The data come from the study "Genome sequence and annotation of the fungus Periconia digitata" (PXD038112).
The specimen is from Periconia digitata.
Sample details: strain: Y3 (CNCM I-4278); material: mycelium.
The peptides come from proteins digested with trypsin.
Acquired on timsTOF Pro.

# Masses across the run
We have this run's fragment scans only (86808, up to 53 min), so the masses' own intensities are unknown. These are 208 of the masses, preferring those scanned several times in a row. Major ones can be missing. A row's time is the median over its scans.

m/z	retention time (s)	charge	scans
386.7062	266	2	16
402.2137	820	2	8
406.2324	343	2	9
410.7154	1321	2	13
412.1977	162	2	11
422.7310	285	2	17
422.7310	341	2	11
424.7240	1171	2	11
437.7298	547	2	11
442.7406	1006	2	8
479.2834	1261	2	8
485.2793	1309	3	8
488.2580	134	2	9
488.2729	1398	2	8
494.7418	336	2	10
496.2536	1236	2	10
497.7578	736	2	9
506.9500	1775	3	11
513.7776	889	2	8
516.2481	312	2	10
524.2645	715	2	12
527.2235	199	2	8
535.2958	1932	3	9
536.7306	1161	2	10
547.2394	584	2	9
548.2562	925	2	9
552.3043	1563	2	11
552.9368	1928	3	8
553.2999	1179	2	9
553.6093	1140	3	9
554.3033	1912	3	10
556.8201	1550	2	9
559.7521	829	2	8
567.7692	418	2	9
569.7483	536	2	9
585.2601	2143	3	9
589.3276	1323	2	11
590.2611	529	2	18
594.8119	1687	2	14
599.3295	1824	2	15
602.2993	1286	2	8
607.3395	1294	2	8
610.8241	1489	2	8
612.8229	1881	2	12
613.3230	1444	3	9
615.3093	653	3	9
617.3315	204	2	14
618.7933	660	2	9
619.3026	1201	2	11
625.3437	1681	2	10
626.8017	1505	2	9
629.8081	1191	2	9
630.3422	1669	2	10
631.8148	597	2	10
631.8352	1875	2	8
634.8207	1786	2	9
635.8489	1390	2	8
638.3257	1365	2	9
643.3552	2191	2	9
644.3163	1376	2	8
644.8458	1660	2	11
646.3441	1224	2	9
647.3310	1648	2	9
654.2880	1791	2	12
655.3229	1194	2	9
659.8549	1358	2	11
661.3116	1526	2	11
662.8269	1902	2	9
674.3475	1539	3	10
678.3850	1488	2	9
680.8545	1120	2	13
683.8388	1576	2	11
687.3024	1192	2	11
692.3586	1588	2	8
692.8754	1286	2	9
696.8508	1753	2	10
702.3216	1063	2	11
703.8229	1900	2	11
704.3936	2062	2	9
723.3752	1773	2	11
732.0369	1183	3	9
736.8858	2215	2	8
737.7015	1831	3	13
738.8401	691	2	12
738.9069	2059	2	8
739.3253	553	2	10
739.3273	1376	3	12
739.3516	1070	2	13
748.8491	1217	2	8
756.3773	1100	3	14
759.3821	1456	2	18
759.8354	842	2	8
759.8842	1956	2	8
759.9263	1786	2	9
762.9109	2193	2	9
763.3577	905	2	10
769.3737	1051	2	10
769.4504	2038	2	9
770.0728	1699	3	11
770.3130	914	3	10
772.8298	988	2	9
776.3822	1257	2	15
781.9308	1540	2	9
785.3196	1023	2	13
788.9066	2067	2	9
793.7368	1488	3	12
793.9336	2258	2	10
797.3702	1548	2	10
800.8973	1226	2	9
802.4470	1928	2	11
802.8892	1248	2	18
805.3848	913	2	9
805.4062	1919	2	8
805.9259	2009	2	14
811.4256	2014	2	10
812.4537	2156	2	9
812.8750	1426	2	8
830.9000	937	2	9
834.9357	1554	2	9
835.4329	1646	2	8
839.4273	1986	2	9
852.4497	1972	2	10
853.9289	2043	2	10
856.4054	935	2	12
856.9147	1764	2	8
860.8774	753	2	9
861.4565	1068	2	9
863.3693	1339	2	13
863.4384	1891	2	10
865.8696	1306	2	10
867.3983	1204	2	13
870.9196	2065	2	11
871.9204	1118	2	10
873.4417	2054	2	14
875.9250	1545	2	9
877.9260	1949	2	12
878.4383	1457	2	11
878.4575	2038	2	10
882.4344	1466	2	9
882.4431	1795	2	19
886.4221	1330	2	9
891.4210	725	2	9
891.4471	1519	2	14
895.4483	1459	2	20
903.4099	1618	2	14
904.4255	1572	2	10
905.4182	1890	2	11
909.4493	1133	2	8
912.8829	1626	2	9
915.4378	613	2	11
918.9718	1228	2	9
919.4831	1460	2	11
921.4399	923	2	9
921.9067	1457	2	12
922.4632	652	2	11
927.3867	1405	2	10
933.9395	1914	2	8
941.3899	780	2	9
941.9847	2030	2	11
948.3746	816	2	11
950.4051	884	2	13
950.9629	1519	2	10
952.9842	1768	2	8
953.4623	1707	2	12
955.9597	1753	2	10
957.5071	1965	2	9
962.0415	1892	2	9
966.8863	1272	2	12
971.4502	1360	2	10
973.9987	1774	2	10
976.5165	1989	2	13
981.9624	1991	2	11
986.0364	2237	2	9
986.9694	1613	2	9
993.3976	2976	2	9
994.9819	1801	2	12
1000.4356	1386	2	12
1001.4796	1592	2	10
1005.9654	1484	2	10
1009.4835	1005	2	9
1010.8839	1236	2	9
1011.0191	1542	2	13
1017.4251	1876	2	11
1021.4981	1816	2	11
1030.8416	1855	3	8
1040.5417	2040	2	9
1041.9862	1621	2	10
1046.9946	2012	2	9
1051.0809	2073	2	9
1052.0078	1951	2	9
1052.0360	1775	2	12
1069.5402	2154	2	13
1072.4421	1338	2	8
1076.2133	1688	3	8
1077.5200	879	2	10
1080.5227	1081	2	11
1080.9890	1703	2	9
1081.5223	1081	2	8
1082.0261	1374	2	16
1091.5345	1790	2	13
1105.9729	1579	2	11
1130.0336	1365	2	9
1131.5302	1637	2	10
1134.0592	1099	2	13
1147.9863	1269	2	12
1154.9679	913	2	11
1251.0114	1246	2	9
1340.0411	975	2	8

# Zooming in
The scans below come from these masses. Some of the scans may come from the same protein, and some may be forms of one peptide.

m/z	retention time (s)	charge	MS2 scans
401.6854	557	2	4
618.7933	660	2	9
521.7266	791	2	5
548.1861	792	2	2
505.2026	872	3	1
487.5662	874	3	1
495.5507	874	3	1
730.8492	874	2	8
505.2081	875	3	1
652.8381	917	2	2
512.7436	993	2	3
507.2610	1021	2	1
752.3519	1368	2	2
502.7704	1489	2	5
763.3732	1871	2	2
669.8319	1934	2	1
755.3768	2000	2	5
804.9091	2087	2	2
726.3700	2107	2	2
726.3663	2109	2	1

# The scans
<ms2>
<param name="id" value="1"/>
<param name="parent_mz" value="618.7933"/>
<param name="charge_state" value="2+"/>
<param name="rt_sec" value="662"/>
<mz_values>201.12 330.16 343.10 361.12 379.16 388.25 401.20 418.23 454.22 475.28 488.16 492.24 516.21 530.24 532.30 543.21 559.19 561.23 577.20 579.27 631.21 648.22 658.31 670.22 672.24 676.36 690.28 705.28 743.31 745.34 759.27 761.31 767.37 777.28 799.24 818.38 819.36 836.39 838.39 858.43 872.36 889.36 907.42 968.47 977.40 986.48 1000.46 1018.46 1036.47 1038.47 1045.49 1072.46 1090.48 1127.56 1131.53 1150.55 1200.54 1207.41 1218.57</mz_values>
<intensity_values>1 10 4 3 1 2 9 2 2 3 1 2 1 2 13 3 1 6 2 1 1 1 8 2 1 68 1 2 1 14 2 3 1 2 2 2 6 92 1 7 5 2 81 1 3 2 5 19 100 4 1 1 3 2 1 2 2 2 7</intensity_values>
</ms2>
Ions assigned: y4 (388.25); y5 (475.28); y6 (532.30); y8 (676.36); y9 (836.39); y10 (907.42); y10²⁺ (454.22); y11 (1036.47); b2 (201.12); b3 (330.16); b4 (401.20); b5 (561.23); b7 (705.28); b11 (977.40); b12 (1090.48); y9-H2O (818.38); y9-NH3 (819.36); y11-H2O (1018.46); y12-H2O (1131.53); b5-H2O (543.21); b12-H2O (1072.46)
Peptide candidates:
* SIEAC[+57.0215]GSGSGAIK [high, 99%]
From: Peptidyl-prolyl cis-trans isomerase (PDIGIT_LOCUS7864, A0A9W4UH55)

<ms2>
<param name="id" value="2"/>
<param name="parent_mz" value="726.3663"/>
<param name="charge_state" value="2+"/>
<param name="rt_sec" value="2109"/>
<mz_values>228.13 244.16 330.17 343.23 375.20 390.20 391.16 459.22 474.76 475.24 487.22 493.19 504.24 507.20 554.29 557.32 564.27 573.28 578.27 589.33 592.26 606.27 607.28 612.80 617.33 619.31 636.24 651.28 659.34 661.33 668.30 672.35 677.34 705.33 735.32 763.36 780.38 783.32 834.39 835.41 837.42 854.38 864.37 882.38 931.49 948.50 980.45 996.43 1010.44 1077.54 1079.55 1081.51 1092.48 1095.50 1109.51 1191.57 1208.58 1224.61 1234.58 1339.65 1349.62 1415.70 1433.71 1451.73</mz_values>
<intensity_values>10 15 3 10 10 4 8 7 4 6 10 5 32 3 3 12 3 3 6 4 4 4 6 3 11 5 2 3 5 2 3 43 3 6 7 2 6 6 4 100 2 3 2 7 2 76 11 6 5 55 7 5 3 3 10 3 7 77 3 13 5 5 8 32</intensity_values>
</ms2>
Ions assigned: y2 (244.16); y3 (343.23); y5 (557.32); y6 (672.35); y7 (835.41); y8 (948.50); y8²⁺ (474.76); y9 (1077.54); y10 (1224.61); y10²⁺ (612.80); b2 (228.13); b3 (375.20); b4 (504.24); b5 (617.33); b6 (780.38); b8 (1010.44); b9 (1109.51); b10 (1208.58); y11-NH3²⁺ (661.33); b4-NH3 (487.22); b6-NH3 (763.36); b9-NH3 (1092.48); b10-NH3 (1191.57); a5 (589.33); a9 (1081.51); prec (1451.73); int FEL (390.20); int YDDV (493.19); int LYDD (507.20)
Peptide candidates:
* INFELYDDVVPK [high, 99%]
From: Peptidyl-prolyl cis-trans isomerase (PDIGIT_LOCUS7864, A0A9W4UH55)

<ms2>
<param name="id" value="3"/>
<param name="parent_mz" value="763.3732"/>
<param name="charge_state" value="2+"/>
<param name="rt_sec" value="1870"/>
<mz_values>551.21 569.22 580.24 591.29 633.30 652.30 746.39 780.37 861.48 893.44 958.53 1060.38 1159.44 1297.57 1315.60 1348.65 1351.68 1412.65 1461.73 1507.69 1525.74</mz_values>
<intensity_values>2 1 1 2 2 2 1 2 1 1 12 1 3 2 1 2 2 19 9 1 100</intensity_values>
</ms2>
Ions assigned: y6 (652.30); y7 (780.37); y8 (893.44); y11 (1315.60); y12 (1412.65); b5 (633.30); b6 (746.39); y12-CH4SO (1348.65); prec (1525.74)
Peptide candidates:
* IPQFM[+15.9949]LQGGDFTR [fairly high, 90%]
From: Peptidyl-prolyl cis-trans isomerase (PDIGIT_LOCUS7864, A0A9W4UH55)

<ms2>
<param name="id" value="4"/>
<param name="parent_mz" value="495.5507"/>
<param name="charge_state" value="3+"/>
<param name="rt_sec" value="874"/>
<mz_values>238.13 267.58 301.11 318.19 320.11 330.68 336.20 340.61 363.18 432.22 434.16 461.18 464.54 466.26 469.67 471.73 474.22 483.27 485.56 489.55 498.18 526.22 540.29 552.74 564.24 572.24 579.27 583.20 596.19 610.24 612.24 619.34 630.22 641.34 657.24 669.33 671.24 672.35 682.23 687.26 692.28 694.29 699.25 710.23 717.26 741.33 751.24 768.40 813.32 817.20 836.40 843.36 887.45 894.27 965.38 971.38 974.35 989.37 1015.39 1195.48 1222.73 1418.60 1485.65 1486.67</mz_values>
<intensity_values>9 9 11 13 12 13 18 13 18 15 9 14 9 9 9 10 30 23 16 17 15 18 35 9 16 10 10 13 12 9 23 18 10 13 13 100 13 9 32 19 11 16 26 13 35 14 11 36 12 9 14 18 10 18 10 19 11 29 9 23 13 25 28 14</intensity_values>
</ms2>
Ions assigned: y3 (363.18); y5 (630.22); y6 (717.26); b3 (336.20); b4 (483.27); b5 (540.29); b6 (669.33); b7 (768.40); y4-NH3 (474.22); y6-H2O (699.25); b3-H2O (318.19); b10-H2O²⁺ (552.74); a6 (641.34); prec-H2O³⁺ (489.55)
Peptide candidates:
* HVVFGEVSDQESK + an aluminium ion in place of three protons (+23.958 Da) (site open) [fairly high, 90%]
From: Peptidyl-prolyl cis-trans isomerase (PDIGIT_LOCUS7864, A0A9W4UH55)

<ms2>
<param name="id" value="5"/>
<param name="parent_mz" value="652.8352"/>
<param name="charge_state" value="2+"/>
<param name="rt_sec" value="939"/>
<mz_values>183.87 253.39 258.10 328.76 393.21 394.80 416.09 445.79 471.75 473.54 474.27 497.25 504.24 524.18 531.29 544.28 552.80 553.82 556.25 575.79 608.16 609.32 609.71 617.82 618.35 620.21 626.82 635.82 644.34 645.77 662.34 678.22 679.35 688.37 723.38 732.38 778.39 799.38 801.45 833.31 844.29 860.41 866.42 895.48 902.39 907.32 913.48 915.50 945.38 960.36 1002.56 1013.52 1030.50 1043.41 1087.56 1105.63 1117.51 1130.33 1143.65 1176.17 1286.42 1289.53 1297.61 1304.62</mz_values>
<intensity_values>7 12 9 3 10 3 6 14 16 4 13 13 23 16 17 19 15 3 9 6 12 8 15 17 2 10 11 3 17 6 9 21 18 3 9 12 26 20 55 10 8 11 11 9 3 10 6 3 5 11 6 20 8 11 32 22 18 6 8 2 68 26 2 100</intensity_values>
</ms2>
Ions assigned: y6 (504.24); y11 (1013.52); b3 (393.21); b6 (688.37); b7 (801.45); b11 (1087.56); b11²⁺ (544.28); b9-NH3²⁺ (471.75); prec-NH3²⁺ (644.34)
Peptide candidates:
* YKTPPTITGAGQA [low, 40%]
* something else [low, 60%]
From: Peptidyl-prolyl cis-trans isomerase (PDIGIT_LOCUS7864, A0A9W4UH55), if the peptide is right

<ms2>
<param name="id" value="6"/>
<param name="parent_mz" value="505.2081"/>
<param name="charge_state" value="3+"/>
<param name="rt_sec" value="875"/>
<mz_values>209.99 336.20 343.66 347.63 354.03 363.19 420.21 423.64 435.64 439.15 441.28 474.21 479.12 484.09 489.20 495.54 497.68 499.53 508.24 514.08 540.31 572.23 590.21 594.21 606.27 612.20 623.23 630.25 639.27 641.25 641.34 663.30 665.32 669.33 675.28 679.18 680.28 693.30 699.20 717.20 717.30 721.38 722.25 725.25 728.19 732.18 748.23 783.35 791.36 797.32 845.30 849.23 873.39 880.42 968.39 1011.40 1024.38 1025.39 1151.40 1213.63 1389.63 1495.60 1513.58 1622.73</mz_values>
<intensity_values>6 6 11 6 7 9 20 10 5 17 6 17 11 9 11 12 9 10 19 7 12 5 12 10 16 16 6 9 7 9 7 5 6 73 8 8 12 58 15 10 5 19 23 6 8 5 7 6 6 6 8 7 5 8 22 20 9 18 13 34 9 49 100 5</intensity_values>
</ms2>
Ions assigned: y3 (363.19); y5 (606.27); y6 (693.30); b3 (336.20); b6 (722.25); y4-NH3 (474.21); y6-H2O (675.28); y12-NH3²⁺ (680.28); prec-NH3³⁺ (499.53)
Peptide candidates:
* HVVFGEVSDQESK + an iron(III) ion in place of three protons (+52.911 Da) (site open) [low, 40%]
* something else [low, 60%]
From: Peptidyl-prolyl cis-trans isomerase (PDIGIT_LOCUS7864, A0A9W4UH55), if the peptide is right

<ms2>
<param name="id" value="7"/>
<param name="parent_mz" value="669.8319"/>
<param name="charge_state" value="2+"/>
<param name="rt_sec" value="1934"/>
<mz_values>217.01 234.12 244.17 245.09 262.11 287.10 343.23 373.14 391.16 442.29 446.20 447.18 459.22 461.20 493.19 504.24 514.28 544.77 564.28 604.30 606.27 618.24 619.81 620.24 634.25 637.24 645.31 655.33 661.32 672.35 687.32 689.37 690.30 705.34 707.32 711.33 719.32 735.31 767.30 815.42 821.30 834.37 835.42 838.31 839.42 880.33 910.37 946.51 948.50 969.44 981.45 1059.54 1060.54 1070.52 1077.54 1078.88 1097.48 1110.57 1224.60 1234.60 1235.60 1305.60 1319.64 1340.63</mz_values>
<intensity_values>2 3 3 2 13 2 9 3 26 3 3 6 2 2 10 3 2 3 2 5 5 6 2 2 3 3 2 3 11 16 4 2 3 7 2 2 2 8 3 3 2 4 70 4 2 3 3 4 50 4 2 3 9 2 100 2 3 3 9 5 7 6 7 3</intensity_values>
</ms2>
Relative to scan 2, the neutral mass is about 113.07 Da lighter. The peaks in common include that scan's y2, y3, y6, y7, y8, y9 and y10.
Ions assigned: y2 (244.17); y3 (343.23); y6 (672.35); y7 (835.42); y8 (948.50); y9 (1077.54); y10 (1224.60); b2 (262.11); b3 (391.16); b4 (504.24); y6-NH3 (655.33); y9-H2O (1059.54); y9-NH3 (1060.54); y10-NH3²⁺ (604.30); b2-NH3 (245.09); b3-H2O (373.14); b7-NH3 (880.33); a2 (234.12); prec-NH3²⁺ (661.32); int YDDV (493.19)
Peptide candidates:
* NFELYDDVVPK [high, 99%]
From: Peptidyl-prolyl cis-trans isomerase (PDIGIT_LOCUS7864, A0A9W4UH55)

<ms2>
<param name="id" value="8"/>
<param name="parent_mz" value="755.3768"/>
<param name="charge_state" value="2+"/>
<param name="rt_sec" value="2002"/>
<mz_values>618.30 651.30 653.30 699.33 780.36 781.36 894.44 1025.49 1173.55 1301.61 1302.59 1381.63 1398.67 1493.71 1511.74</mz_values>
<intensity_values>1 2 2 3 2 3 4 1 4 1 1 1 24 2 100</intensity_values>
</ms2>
Ions assigned: y7 (780.36)
Peptide candidates:
* IPQFMLQGGDFTR [low, 55%]
* something else [low, 45%]
From: Peptidyl-prolyl cis-trans isomerase (PDIGIT_LOCUS7864, A0A9W4UH55), if the peptide is right

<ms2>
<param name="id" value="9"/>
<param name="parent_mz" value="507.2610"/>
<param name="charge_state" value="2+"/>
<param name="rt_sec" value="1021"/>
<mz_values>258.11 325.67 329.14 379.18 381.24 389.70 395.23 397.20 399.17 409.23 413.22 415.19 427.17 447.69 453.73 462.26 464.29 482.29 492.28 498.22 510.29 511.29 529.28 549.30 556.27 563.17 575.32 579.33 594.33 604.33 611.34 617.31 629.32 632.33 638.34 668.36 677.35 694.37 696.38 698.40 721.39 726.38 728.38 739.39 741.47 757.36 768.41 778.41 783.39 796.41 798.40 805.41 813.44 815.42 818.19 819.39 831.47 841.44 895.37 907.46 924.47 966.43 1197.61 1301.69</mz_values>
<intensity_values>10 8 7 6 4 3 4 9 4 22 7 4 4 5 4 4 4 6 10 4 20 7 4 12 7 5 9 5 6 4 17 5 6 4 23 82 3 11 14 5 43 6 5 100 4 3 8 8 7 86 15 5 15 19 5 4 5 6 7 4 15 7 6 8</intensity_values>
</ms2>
Ions assigned: y9 (815.42); b5 (510.29); b6 (611.34); b7 (668.36); b8 (739.39); b9 (796.41); b10 (924.47); y3-NH3 (258.11); y4-NH3 (329.14); y9-NH3 (798.40); b5-H2O (492.28); b8-H2O (721.39); b9-H2O (778.41)
Peptide candidates:
* TPPTITGAGQA [high, 98%]
From: Peptidyl-prolyl cis-trans isomerase (PDIGIT_LOCUS7864, A0A9W4UH55)

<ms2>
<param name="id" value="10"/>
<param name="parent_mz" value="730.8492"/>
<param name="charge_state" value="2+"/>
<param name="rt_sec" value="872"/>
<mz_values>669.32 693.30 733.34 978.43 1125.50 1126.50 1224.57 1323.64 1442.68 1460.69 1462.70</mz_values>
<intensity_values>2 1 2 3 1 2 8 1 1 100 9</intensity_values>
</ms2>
Ions assigned: y6 (693.30); y9 (978.43); y10 (1125.50); y11 (1224.57); y12 (1323.64); prec (1460.69)
Peptide candidates:
* HVVFGEVSDQESK [fairly high, 90%]
From: Peptidyl-prolyl cis-trans isomerase (PDIGIT_LOCUS7864, A0A9W4UH55)

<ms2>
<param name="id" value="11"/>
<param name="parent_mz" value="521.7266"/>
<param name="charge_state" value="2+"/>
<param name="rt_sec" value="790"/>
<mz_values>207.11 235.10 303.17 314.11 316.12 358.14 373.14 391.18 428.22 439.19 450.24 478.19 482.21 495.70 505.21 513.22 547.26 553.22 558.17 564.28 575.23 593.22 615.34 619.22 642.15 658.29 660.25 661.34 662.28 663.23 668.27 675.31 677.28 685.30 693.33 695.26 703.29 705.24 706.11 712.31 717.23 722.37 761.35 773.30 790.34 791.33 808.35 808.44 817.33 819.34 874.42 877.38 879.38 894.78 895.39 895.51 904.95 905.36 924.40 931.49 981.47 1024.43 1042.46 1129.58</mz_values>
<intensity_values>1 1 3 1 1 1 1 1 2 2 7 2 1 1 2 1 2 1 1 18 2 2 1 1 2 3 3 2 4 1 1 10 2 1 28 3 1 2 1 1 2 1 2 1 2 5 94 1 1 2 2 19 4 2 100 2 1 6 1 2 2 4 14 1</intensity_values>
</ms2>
Ions assigned: y2 (303.17); y3 (450.24); y4 (564.28); y5 (693.33); y6 (808.35); y7 (895.39); b2 (235.10); b5 (593.22); y4-NH3 (547.26); y5-H2O (675.31); y6-H2O (790.34); y6-NH3 (791.33); y7-H2O (877.38); y7-H2O²⁺ (439.19); a2 (207.11); prec-NH3²⁺ (513.22)
Peptide candidates:
* FSDENFQR [high, 99%]
From: Peptidyl-prolyl cis-trans isomerase (PDIGIT_LOCUS7864, A0A9W4UH55)

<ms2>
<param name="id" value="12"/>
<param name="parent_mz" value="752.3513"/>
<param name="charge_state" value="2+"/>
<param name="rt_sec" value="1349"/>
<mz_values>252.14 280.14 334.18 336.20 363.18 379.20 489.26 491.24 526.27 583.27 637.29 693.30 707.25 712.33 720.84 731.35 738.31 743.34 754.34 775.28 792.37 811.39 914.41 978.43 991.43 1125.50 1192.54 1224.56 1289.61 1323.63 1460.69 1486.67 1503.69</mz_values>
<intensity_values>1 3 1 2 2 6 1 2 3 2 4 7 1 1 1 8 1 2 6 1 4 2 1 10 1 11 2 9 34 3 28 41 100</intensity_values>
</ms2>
Against scan 10, this peptide measures about 43.00 Da heavier. Shared peaks include scan 10's y6, y9, y10, y11 and y12.
Ions assigned: y4 (491.24); y6 (693.30); y7 (792.37); y9 (978.43); y10 (1125.50); y11 (1224.56); y12 (1323.63); b2 (280.14); b3 (379.20); b4 (526.27); b6 (712.33); b7 (811.39); a2 (252.14); prec (1503.69)
Peptide candidates:
* [+43.0058]-HVVFGEVSDQESK [fairly high, 85%]
* something else [very low, 15%]
From: Peptidyl-prolyl cis-trans isomerase (PDIGIT_LOCUS7864, A0A9W4UH55)

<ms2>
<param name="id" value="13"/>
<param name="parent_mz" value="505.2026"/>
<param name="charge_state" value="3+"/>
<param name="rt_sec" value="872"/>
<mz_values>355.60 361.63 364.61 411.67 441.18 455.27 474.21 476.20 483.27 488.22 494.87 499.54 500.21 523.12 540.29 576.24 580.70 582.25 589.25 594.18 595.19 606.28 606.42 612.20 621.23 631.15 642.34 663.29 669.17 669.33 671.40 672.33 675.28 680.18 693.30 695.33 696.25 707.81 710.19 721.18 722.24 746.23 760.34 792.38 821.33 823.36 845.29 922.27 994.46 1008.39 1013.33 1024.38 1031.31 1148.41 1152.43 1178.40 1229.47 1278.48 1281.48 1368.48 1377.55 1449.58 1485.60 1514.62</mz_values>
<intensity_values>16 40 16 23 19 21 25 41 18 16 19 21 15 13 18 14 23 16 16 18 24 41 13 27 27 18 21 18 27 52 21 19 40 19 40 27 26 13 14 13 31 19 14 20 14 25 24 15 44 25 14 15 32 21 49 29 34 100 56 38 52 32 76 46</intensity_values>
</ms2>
Relative to scan 12, the neutral mass is about 9.90 Da heavier. The peaks in common include that scan's y6 and y7. Moved by the same mass: that scan's b6 to 722.24.
Ions assigned: y5 (606.28); y6 (693.30); y7 (792.38); y10 (1178.40); b4 (483.27); b5 (540.29); b6 (722.24); b6²⁺ (361.63); b7 (821.33); y4-NH3 (474.21); y5-NH3 (589.25); y6-H2O (675.28); y9-H2O (1013.33); y10-H2O²⁺ (580.70); a4 (455.27); prec-NH3³⁺ (499.54)
Peptide candidates:
* HVVFGEVSDQESK plus an iron(III) ion in place of three protons (+52.911 Da), site not determined [fairly high, 90%]
From: Peptidyl-prolyl cis-trans isomerase (PDIGIT_LOCUS7864, A0A9W4UH55)

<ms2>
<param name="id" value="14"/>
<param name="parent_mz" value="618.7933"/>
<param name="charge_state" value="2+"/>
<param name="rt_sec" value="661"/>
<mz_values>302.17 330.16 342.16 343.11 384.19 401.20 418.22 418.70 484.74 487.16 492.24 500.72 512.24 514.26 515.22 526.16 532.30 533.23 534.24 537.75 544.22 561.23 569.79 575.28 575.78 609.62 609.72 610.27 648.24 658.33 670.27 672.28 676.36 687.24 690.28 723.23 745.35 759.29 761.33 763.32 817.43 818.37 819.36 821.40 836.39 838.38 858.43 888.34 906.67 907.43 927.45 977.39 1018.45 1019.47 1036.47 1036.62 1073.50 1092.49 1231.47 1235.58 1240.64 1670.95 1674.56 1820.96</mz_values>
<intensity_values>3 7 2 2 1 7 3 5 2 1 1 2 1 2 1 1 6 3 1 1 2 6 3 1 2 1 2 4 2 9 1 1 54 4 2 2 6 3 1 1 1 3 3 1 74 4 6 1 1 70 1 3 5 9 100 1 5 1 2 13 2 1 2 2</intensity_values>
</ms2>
Same precursor as scan 1 and at about the same time. The peaks in common include that scan's b4, b5, b11, y6, y8, y9, y10 and y11.
Ions assigned: y6 (532.30); y8 (676.36); y9 (836.39); y9²⁺ (418.70); y10 (907.43); y11 (1036.47); y12²⁺ (575.28); b3 (330.16); b4 (401.20); b5 (561.23); b11 (977.39); y9-H2O (818.37); y9-NH3 (819.36); y11-H2O (1018.45); b10-H2O (888.34); a3 (302.17); a5 (533.23); prec-NH3²⁺ (610.27)
Peptide candidates:
* SIEAC[+57.0215]GSGSGAIK [high, 99%]
From: Peptidyl-prolyl cis-trans isomerase (PDIGIT_LOCUS7864, A0A9W4UH55)

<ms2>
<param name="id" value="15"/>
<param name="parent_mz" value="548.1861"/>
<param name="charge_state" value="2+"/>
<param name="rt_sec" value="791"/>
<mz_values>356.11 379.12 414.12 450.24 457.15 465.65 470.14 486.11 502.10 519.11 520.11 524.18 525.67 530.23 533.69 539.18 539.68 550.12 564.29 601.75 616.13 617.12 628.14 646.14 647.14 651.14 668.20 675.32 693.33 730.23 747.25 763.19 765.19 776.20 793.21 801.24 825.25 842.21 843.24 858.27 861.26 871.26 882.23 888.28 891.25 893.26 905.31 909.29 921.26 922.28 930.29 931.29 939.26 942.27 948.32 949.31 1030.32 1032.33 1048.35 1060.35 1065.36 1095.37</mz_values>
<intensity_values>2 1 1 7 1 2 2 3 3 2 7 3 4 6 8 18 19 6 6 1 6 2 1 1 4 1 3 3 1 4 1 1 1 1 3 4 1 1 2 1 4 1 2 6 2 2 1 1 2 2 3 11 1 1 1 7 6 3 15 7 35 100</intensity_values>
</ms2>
Against scan 11, the neutral mass is about 52.92 Da heavier. Recurring here: that scan's y3, y4 and y5. Moved by the same mass: scan 11's b5 to 646.14, y6 to 861.26, y7 to 948.32.
Ions assigned: y3 (450.24); y4 (564.29); y5 (693.33); y6 (861.26); y7 (948.32); b5 (646.14); b6 (793.21); b7 (921.26); y5-H2O (675.32); y7-H2O (930.29); y7-NH3 (931.29); y7-H2O²⁺ (465.65); prec-H2O²⁺ (539.18); prec-NH3²⁺ (539.68); prec (1095.37)
Peptide candidates:
* FSDENFQR with an iron(III) ion in place of three protons (+52.911 Da) (unlocalised) [fairly high, 90%]
From: Peptidyl-prolyl cis-trans isomerase (PDIGIT_LOCUS7864, A0A9W4UH55)

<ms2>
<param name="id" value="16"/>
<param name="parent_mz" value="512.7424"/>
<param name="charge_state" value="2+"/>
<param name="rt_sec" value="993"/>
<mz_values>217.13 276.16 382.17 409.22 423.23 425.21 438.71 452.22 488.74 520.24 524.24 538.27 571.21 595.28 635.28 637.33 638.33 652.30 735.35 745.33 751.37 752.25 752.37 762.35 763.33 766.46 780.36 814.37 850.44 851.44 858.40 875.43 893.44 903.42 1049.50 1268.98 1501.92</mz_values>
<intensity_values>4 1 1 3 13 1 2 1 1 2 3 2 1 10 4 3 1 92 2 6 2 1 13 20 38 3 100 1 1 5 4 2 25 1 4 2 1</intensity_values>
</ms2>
Relative to scan 3, this peptide measures about 501.26 Da lighter. Recurring here: scan 3's y6, y7 and y8.
Ions assigned: y2 (276.16); y3 (423.23); y4 (538.27); y5 (595.28); y6 (652.30); y7 (780.36); y8 (893.44); y4-H2O (520.24); y6-NH3 (635.28); y7-H2O (762.35); y7-NH3 (763.33); y7-NH3²⁺ (382.17); y8-H2O (875.43); y8-NH3²⁺ (438.71); a2 (217.13)
Peptide candidates:
* MLQGGDFTR [high, 99%]
From: Peptidyl-prolyl cis-trans isomerase (PDIGIT_LOCUS7864, A0A9W4UH55)

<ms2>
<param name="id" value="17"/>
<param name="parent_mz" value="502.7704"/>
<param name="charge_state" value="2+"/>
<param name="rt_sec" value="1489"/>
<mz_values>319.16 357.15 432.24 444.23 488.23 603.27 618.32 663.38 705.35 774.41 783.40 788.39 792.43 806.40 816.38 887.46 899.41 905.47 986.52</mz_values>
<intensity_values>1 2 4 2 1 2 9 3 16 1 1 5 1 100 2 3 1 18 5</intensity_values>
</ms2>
Ions assigned: y3 (319.16); y4 (432.24); y5 (618.32); y6 (705.35); y7 (806.40); y8 (905.47); y7-H2O (788.39); y8-H2O (887.46); y8-H2O²⁺ (444.23); b7-H2O (783.40)
Peptide candidates:
* VVTSWLDGK [high, 99%]
From: Peptidyl-prolyl cis-trans isomerase (PDIGIT_LOCUS7864, A0A9W4UH55)

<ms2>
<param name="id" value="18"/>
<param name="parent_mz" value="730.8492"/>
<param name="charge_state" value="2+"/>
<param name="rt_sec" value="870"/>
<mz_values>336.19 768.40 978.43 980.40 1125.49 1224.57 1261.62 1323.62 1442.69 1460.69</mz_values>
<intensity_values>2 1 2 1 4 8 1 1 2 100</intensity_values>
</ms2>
The same precursor as scan 10 and at about the same time. Recurring here: scan 10's y9, y10, y11 and y12.
Ions assigned: y9 (978.43); y10 (1125.49); y11 (1224.57); y12 (1323.62); b7 (768.40); prec (1460.69)
Peptide candidates:
* HVVFGEVSDQESK [fairly high, 90%]
From: Peptidyl-prolyl cis-trans isomerase (PDIGIT_LOCUS7864, A0A9W4UH55)

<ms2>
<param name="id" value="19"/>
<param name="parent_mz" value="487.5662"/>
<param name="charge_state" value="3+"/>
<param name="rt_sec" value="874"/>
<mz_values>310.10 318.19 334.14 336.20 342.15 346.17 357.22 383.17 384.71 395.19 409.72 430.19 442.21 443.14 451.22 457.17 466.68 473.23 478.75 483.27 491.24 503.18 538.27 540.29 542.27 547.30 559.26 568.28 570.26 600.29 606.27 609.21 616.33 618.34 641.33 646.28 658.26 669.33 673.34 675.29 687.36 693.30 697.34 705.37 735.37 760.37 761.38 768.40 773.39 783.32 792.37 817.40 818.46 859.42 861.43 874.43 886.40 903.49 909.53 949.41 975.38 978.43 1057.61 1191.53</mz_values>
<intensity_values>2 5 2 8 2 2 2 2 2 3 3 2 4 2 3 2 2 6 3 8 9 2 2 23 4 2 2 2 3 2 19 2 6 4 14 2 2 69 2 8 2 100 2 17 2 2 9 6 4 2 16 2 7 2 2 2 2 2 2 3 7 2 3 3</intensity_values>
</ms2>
Relative to scan 4, the neutral mass is about 23.95 Da lighter. The peaks in common include scan 4's b3, b4, b5, b6 and b7. Shifted by that mass: that scan's y5 to 606.27, y6 to 693.30.
Ions assigned: y4 (491.24); y5 (606.27); y6 (693.30); y7 (792.37); y9 (978.43); b3 (336.20); b4 (483.27); b5 (540.29); b6 (669.33); b7 (768.40); b7²⁺ (384.71); y4-H2O (473.23); y6-H2O (675.29); b3-H2O (318.19); a6 (641.33); int FGE (334.14); int VSDQ (430.19)
Peptide candidates:
* HVVFGEVSDQESK [high, 99%]
From: Peptidyl-prolyl cis-trans isomerase (PDIGIT_LOCUS7864, A0A9W4UH55)

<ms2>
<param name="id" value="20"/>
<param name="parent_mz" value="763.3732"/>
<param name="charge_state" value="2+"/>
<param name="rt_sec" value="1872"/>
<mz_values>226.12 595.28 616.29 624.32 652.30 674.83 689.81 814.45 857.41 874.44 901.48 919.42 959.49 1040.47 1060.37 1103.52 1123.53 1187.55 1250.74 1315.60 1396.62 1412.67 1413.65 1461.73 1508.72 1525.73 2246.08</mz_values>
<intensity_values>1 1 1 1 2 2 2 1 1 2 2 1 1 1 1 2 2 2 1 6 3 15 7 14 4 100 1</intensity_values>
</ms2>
The same precursor as scan 3 and at about the same time. Recurring here: scan 3's y6, y11 and y12.
Ions assigned: y5 (595.28); y6 (652.30); y9 (1040.47); y10 (1187.55); y11 (1315.60); y12 (1412.67); b7 (874.44); b10 (1103.52); b7-NH3 (857.41); prec (1525.73)
Peptide candidates:
* IPQFM[+15.9949]LQGGDFTR [high, 99%]
From: Peptidyl-prolyl cis-trans isomerase (PDIGIT_LOCUS7864, A0A9W4UH55)

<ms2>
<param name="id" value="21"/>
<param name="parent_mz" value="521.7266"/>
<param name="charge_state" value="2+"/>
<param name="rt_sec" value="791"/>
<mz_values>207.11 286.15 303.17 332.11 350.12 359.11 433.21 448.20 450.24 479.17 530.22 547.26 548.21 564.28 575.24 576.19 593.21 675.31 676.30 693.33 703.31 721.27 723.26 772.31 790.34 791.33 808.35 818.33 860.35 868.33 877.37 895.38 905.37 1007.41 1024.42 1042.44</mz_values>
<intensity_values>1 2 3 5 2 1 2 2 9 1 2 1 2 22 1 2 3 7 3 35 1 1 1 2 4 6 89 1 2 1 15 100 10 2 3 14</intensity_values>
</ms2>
Same precursor as scan 11 and at about the same time. The peaks in common include that scan's b5, y2, y3, y4, y5, y6 and y7.
Ions assigned: y2 (303.17); y3 (450.24); y4 (564.28); y5 (693.33); y6 (808.35); y7 (895.38); y7²⁺ (448.20); b4 (479.17); b5 (593.21); b7 (868.33); y2-NH3 (286.15); y3-NH3 (433.21); y4-NH3 (547.26); y5-H2O (675.31); y5-NH3 (676.30); y6-H2O (790.34); y6-NH3 (791.33); y7-H2O (877.37); b5-NH3 (576.19); b6-NH3 (723.26); a2 (207.11); prec (1042.44)
Peptide candidates:
* FSDENFQR [high, 99%]
From: Peptidyl-prolyl cis-trans isomerase (PDIGIT_LOCUS7864, A0A9W4UH55)

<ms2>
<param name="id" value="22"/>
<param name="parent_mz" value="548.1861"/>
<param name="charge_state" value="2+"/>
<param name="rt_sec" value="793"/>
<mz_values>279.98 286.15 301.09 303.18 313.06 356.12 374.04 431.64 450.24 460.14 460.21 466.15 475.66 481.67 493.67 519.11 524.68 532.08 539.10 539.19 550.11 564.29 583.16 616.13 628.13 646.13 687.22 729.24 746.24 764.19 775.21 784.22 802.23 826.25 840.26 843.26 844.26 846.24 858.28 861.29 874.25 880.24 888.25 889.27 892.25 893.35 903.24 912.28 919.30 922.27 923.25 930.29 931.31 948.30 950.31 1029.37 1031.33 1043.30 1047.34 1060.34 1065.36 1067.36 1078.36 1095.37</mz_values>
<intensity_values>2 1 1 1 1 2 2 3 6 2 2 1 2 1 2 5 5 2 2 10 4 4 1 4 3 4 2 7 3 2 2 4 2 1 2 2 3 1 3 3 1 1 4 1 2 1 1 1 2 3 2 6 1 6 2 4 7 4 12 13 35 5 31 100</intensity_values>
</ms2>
Ions assigned: y2 (303.18); y3 (450.24); y4 (564.29); y5 (746.24); y7 (948.30); b4 (532.08); b5 (646.13); y2-NH3 (286.15); y6-H2O (843.26); y6-NH3 (844.26); y7-H2O (930.29); b5-H2O (628.13); b7-H2O (903.24); prec-H2O²⁺ (539.19); prec (1095.37)
Peptide candidates:
* FSDENFQR with an iron(III) ion in place of three protons (+52.911 Da) (unlocalised) [low, 40%]
* something else [low, 60%]
From: Peptidyl-prolyl cis-trans isomerase (PDIGIT_LOCUS7864, A0A9W4UH55), if the peptide is right

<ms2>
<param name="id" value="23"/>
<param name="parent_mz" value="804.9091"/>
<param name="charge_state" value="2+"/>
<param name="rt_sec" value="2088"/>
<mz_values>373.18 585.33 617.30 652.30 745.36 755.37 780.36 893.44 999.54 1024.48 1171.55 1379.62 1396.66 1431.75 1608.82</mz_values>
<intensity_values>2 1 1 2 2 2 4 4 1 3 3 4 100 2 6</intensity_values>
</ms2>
Compared with scan 16, the neutral mass is about 584.33 Da heavier. Recurring here: that scan's y6, y7 and y8.
Ions assigned: y6 (652.30); y7 (780.36); y8 (893.44); y9 (1024.48); y10 (1171.55); y12 (1396.66); y13²⁺ (755.37); b5 (585.33); y12-NH3 (1379.62); prec (1608.82); int PQF (373.18); int PQFMLQ (745.36)
Peptide candidates:
* VIPQFMLQGGDFTR [high, 99%]
From: Peptidyl-prolyl cis-trans isomerase (PDIGIT_LOCUS7864, A0A9W4UH55)

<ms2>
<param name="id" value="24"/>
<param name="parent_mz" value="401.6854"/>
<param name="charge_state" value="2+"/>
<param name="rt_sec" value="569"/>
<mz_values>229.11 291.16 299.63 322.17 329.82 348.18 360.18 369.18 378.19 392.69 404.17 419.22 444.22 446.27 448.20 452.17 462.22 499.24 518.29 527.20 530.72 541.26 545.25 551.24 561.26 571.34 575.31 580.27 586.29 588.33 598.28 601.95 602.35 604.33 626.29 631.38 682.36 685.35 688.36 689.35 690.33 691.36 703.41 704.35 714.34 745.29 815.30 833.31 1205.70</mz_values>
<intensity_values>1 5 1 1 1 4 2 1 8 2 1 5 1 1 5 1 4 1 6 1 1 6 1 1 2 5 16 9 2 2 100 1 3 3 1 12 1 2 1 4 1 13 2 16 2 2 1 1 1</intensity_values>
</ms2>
Ions assigned: y3 (291.16); y4 (378.19); y5 (541.26); y6 (598.28); y4-H2O (360.18); y6-H2O (580.27)
Peptide candidates:
* GFGYSGSK [high, 98%]
From: Peptidyl-prolyl cis-trans isomerase (PDIGIT_LOCUS7864, A0A9W4UH55)

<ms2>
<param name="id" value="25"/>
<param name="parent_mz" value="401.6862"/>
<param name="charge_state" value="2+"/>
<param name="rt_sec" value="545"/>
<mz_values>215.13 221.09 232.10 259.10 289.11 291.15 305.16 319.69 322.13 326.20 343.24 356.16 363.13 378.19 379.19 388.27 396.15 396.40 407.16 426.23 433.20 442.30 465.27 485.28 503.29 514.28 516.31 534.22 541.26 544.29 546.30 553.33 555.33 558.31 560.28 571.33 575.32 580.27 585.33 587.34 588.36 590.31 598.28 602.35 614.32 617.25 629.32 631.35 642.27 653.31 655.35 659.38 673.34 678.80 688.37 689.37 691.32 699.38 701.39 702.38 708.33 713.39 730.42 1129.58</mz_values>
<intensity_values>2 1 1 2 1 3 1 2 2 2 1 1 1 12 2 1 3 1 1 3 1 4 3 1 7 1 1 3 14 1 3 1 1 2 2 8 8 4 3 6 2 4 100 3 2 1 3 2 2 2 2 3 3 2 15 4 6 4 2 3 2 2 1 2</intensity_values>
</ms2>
The same precursor as scan 24 and at about the same time. Recurring here: scan 24's y4, y5 and y6.
Ions assigned: y4 (378.19); y5 (541.26); y6 (598.28); y6-H2O (580.27); int GY (221.09)
Peptide candidates:
* GFGYSGSK [fairly high, 85%]
* something else [very low, 15%]
From: Peptidyl-prolyl cis-trans isomerase (PDIGIT_LOCUS7864, A0A9W4UH55)

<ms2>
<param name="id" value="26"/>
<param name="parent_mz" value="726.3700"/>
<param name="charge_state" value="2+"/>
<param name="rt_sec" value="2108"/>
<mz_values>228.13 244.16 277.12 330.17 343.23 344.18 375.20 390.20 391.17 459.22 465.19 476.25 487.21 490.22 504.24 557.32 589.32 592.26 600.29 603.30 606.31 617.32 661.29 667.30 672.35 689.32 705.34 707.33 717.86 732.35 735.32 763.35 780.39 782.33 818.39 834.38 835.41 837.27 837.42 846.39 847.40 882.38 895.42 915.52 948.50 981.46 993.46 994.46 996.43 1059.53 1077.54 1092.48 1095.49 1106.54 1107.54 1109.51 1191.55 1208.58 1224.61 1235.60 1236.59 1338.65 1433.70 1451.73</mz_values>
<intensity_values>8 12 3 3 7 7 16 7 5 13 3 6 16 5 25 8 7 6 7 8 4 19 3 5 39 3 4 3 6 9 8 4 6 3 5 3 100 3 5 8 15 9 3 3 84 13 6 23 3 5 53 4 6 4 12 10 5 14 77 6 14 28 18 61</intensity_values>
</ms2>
The same precursor as scan 2 and at about the same time. Shared peaks include that scan's y2, y3, y5, y6, y7, y8, y9 and y10.
Ions assigned: y2 (244.16); y3 (343.23); y5 (557.32); y6 (672.35); y7 (835.41); y8 (948.50); y9 (1077.54); y10 (1224.61); y11 (1338.65); b2 (228.13); b3 (375.20); b4 (504.24); b5 (617.32); b6 (780.39); b7 (895.42); b9 (1109.51); b10 (1208.58); y7-NH3 (818.39); y9-H2O (1059.53); b4-NH3 (487.21); b5-NH3 (600.29); b6-NH3 (763.35); b9-NH3 (1092.48); b10-NH3 (1191.55); prec-NH3²⁺ (717.86); prec (1451.73); int FE (277.12); int FEL (390.20)
Peptide candidates:
* INFELYDDVVPK [high, 99%]
From: Peptidyl-prolyl cis-trans isomerase (PDIGIT_LOCUS7864, A0A9W4UH55)
Probable co-eluting peptide: TLELFNEIAEDR/2 at m/z 725.36, with b3 (344.18); y4 (490.22); y5 (603.30); y6 (732.35); y7 (846.39); y8 (993.46); y9 (1106.54)

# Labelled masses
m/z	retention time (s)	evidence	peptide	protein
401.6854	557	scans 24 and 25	GFGYSGSK	Peptidyl-prolyl cis-trans isomerase (A0A9W4UH55)
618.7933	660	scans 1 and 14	SIEAC[+57.0215]GSGSGAIK	Peptidyl-prolyl cis-trans isomerase (A0A9W4UH55)
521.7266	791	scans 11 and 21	FSDENFQR	Peptidyl-prolyl cis-trans isomerase (A0A9W4UH55)
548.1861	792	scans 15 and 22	FSDENFQR, carrying an iron(III) ion in place of three protons (+52.911 Da) at an undetermined site	Peptidyl-prolyl cis-trans isomerase (A0A9W4UH55)
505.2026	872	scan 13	HVVFGEVSDQESK + an iron(III) ion in place of three protons (+52.911 Da) (site open)	Peptidyl-prolyl cis-trans isomerase (A0A9W4UH55)
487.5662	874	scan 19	HVVFGEVSDQESK	Peptidyl-prolyl cis-trans isomerase (A0A9W4UH55)
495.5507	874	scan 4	HVVFGEVSDQESK and an aluminium ion in place of three protons (+23.958 Da), position not fixed by the fragments	Peptidyl-prolyl cis-trans isomerase (A0A9W4UH55)
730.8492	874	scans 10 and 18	HVVFGEVSDQESK	Peptidyl-prolyl cis-trans isomerase (A0A9W4UH55)
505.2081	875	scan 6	HVVFGEVSDQESK + an iron(III) ion in place of three protons (+52.911 Da) (site open) (only a guess)	Peptidyl-prolyl cis-trans isomerase (A0A9W4UH55), if the peptide is right
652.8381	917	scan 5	YKTPPTITGAGQA (only a guess)	Peptidyl-prolyl cis-trans isomerase (A0A9W4UH55), if the peptide is right
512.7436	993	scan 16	MLQGGDFTR	Peptidyl-prolyl cis-trans isomerase (A0A9W4UH55)
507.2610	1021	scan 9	TPPTITGAGQA	Peptidyl-prolyl cis-trans isomerase (A0A9W4UH55)
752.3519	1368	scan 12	[+43.0058]-HVVFGEVSDQESK	Peptidyl-prolyl cis-trans isomerase (A0A9W4UH55)
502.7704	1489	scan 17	VVTSWLDGK	Peptidyl-prolyl cis-trans isomerase (A0A9W4UH55)
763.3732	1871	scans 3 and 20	IPQFM[+15.9949]LQGGDFTR	Peptidyl-prolyl cis-trans isomerase (A0A9W4UH55)
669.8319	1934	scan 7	NFELYDDVVPK	Peptidyl-prolyl cis-trans isomerase (A0A9W4UH55)
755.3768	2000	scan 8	IPQFMLQGGDFTR (uncertain)	Peptidyl-prolyl cis-trans isomerase (A0A9W4UH55), if the peptide is right
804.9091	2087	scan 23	VIPQFMLQGGDFTR	Peptidyl-prolyl cis-trans isomerase (A0A9W4UH55)
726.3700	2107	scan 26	INFELYDDVVPK	Peptidyl-prolyl cis-trans isomerase (A0A9W4UH55)
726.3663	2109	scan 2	INFELYDDVVPK	Peptidyl-prolyl cis-trans isomerase (A0A9W4UH55)

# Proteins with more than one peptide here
- Scans 1, 2, 3, 4, 7, 9, 10, 11, 12, 13, 14, 15, 16, 17, 18, 19, 20, 21, 23, 24, 25 and 26: 11 peptides of Peptidyl-prolyl cis-trans isomerase (PDIGIT_LOCUS7864, A0A9W4UH55). These scans cover residues 74-85, 99-106, 110-123, 137-144, 171-192, 197-209 and 212-222 of its 222 residues. Scans 5, 6, 8 and 22 may belong here too.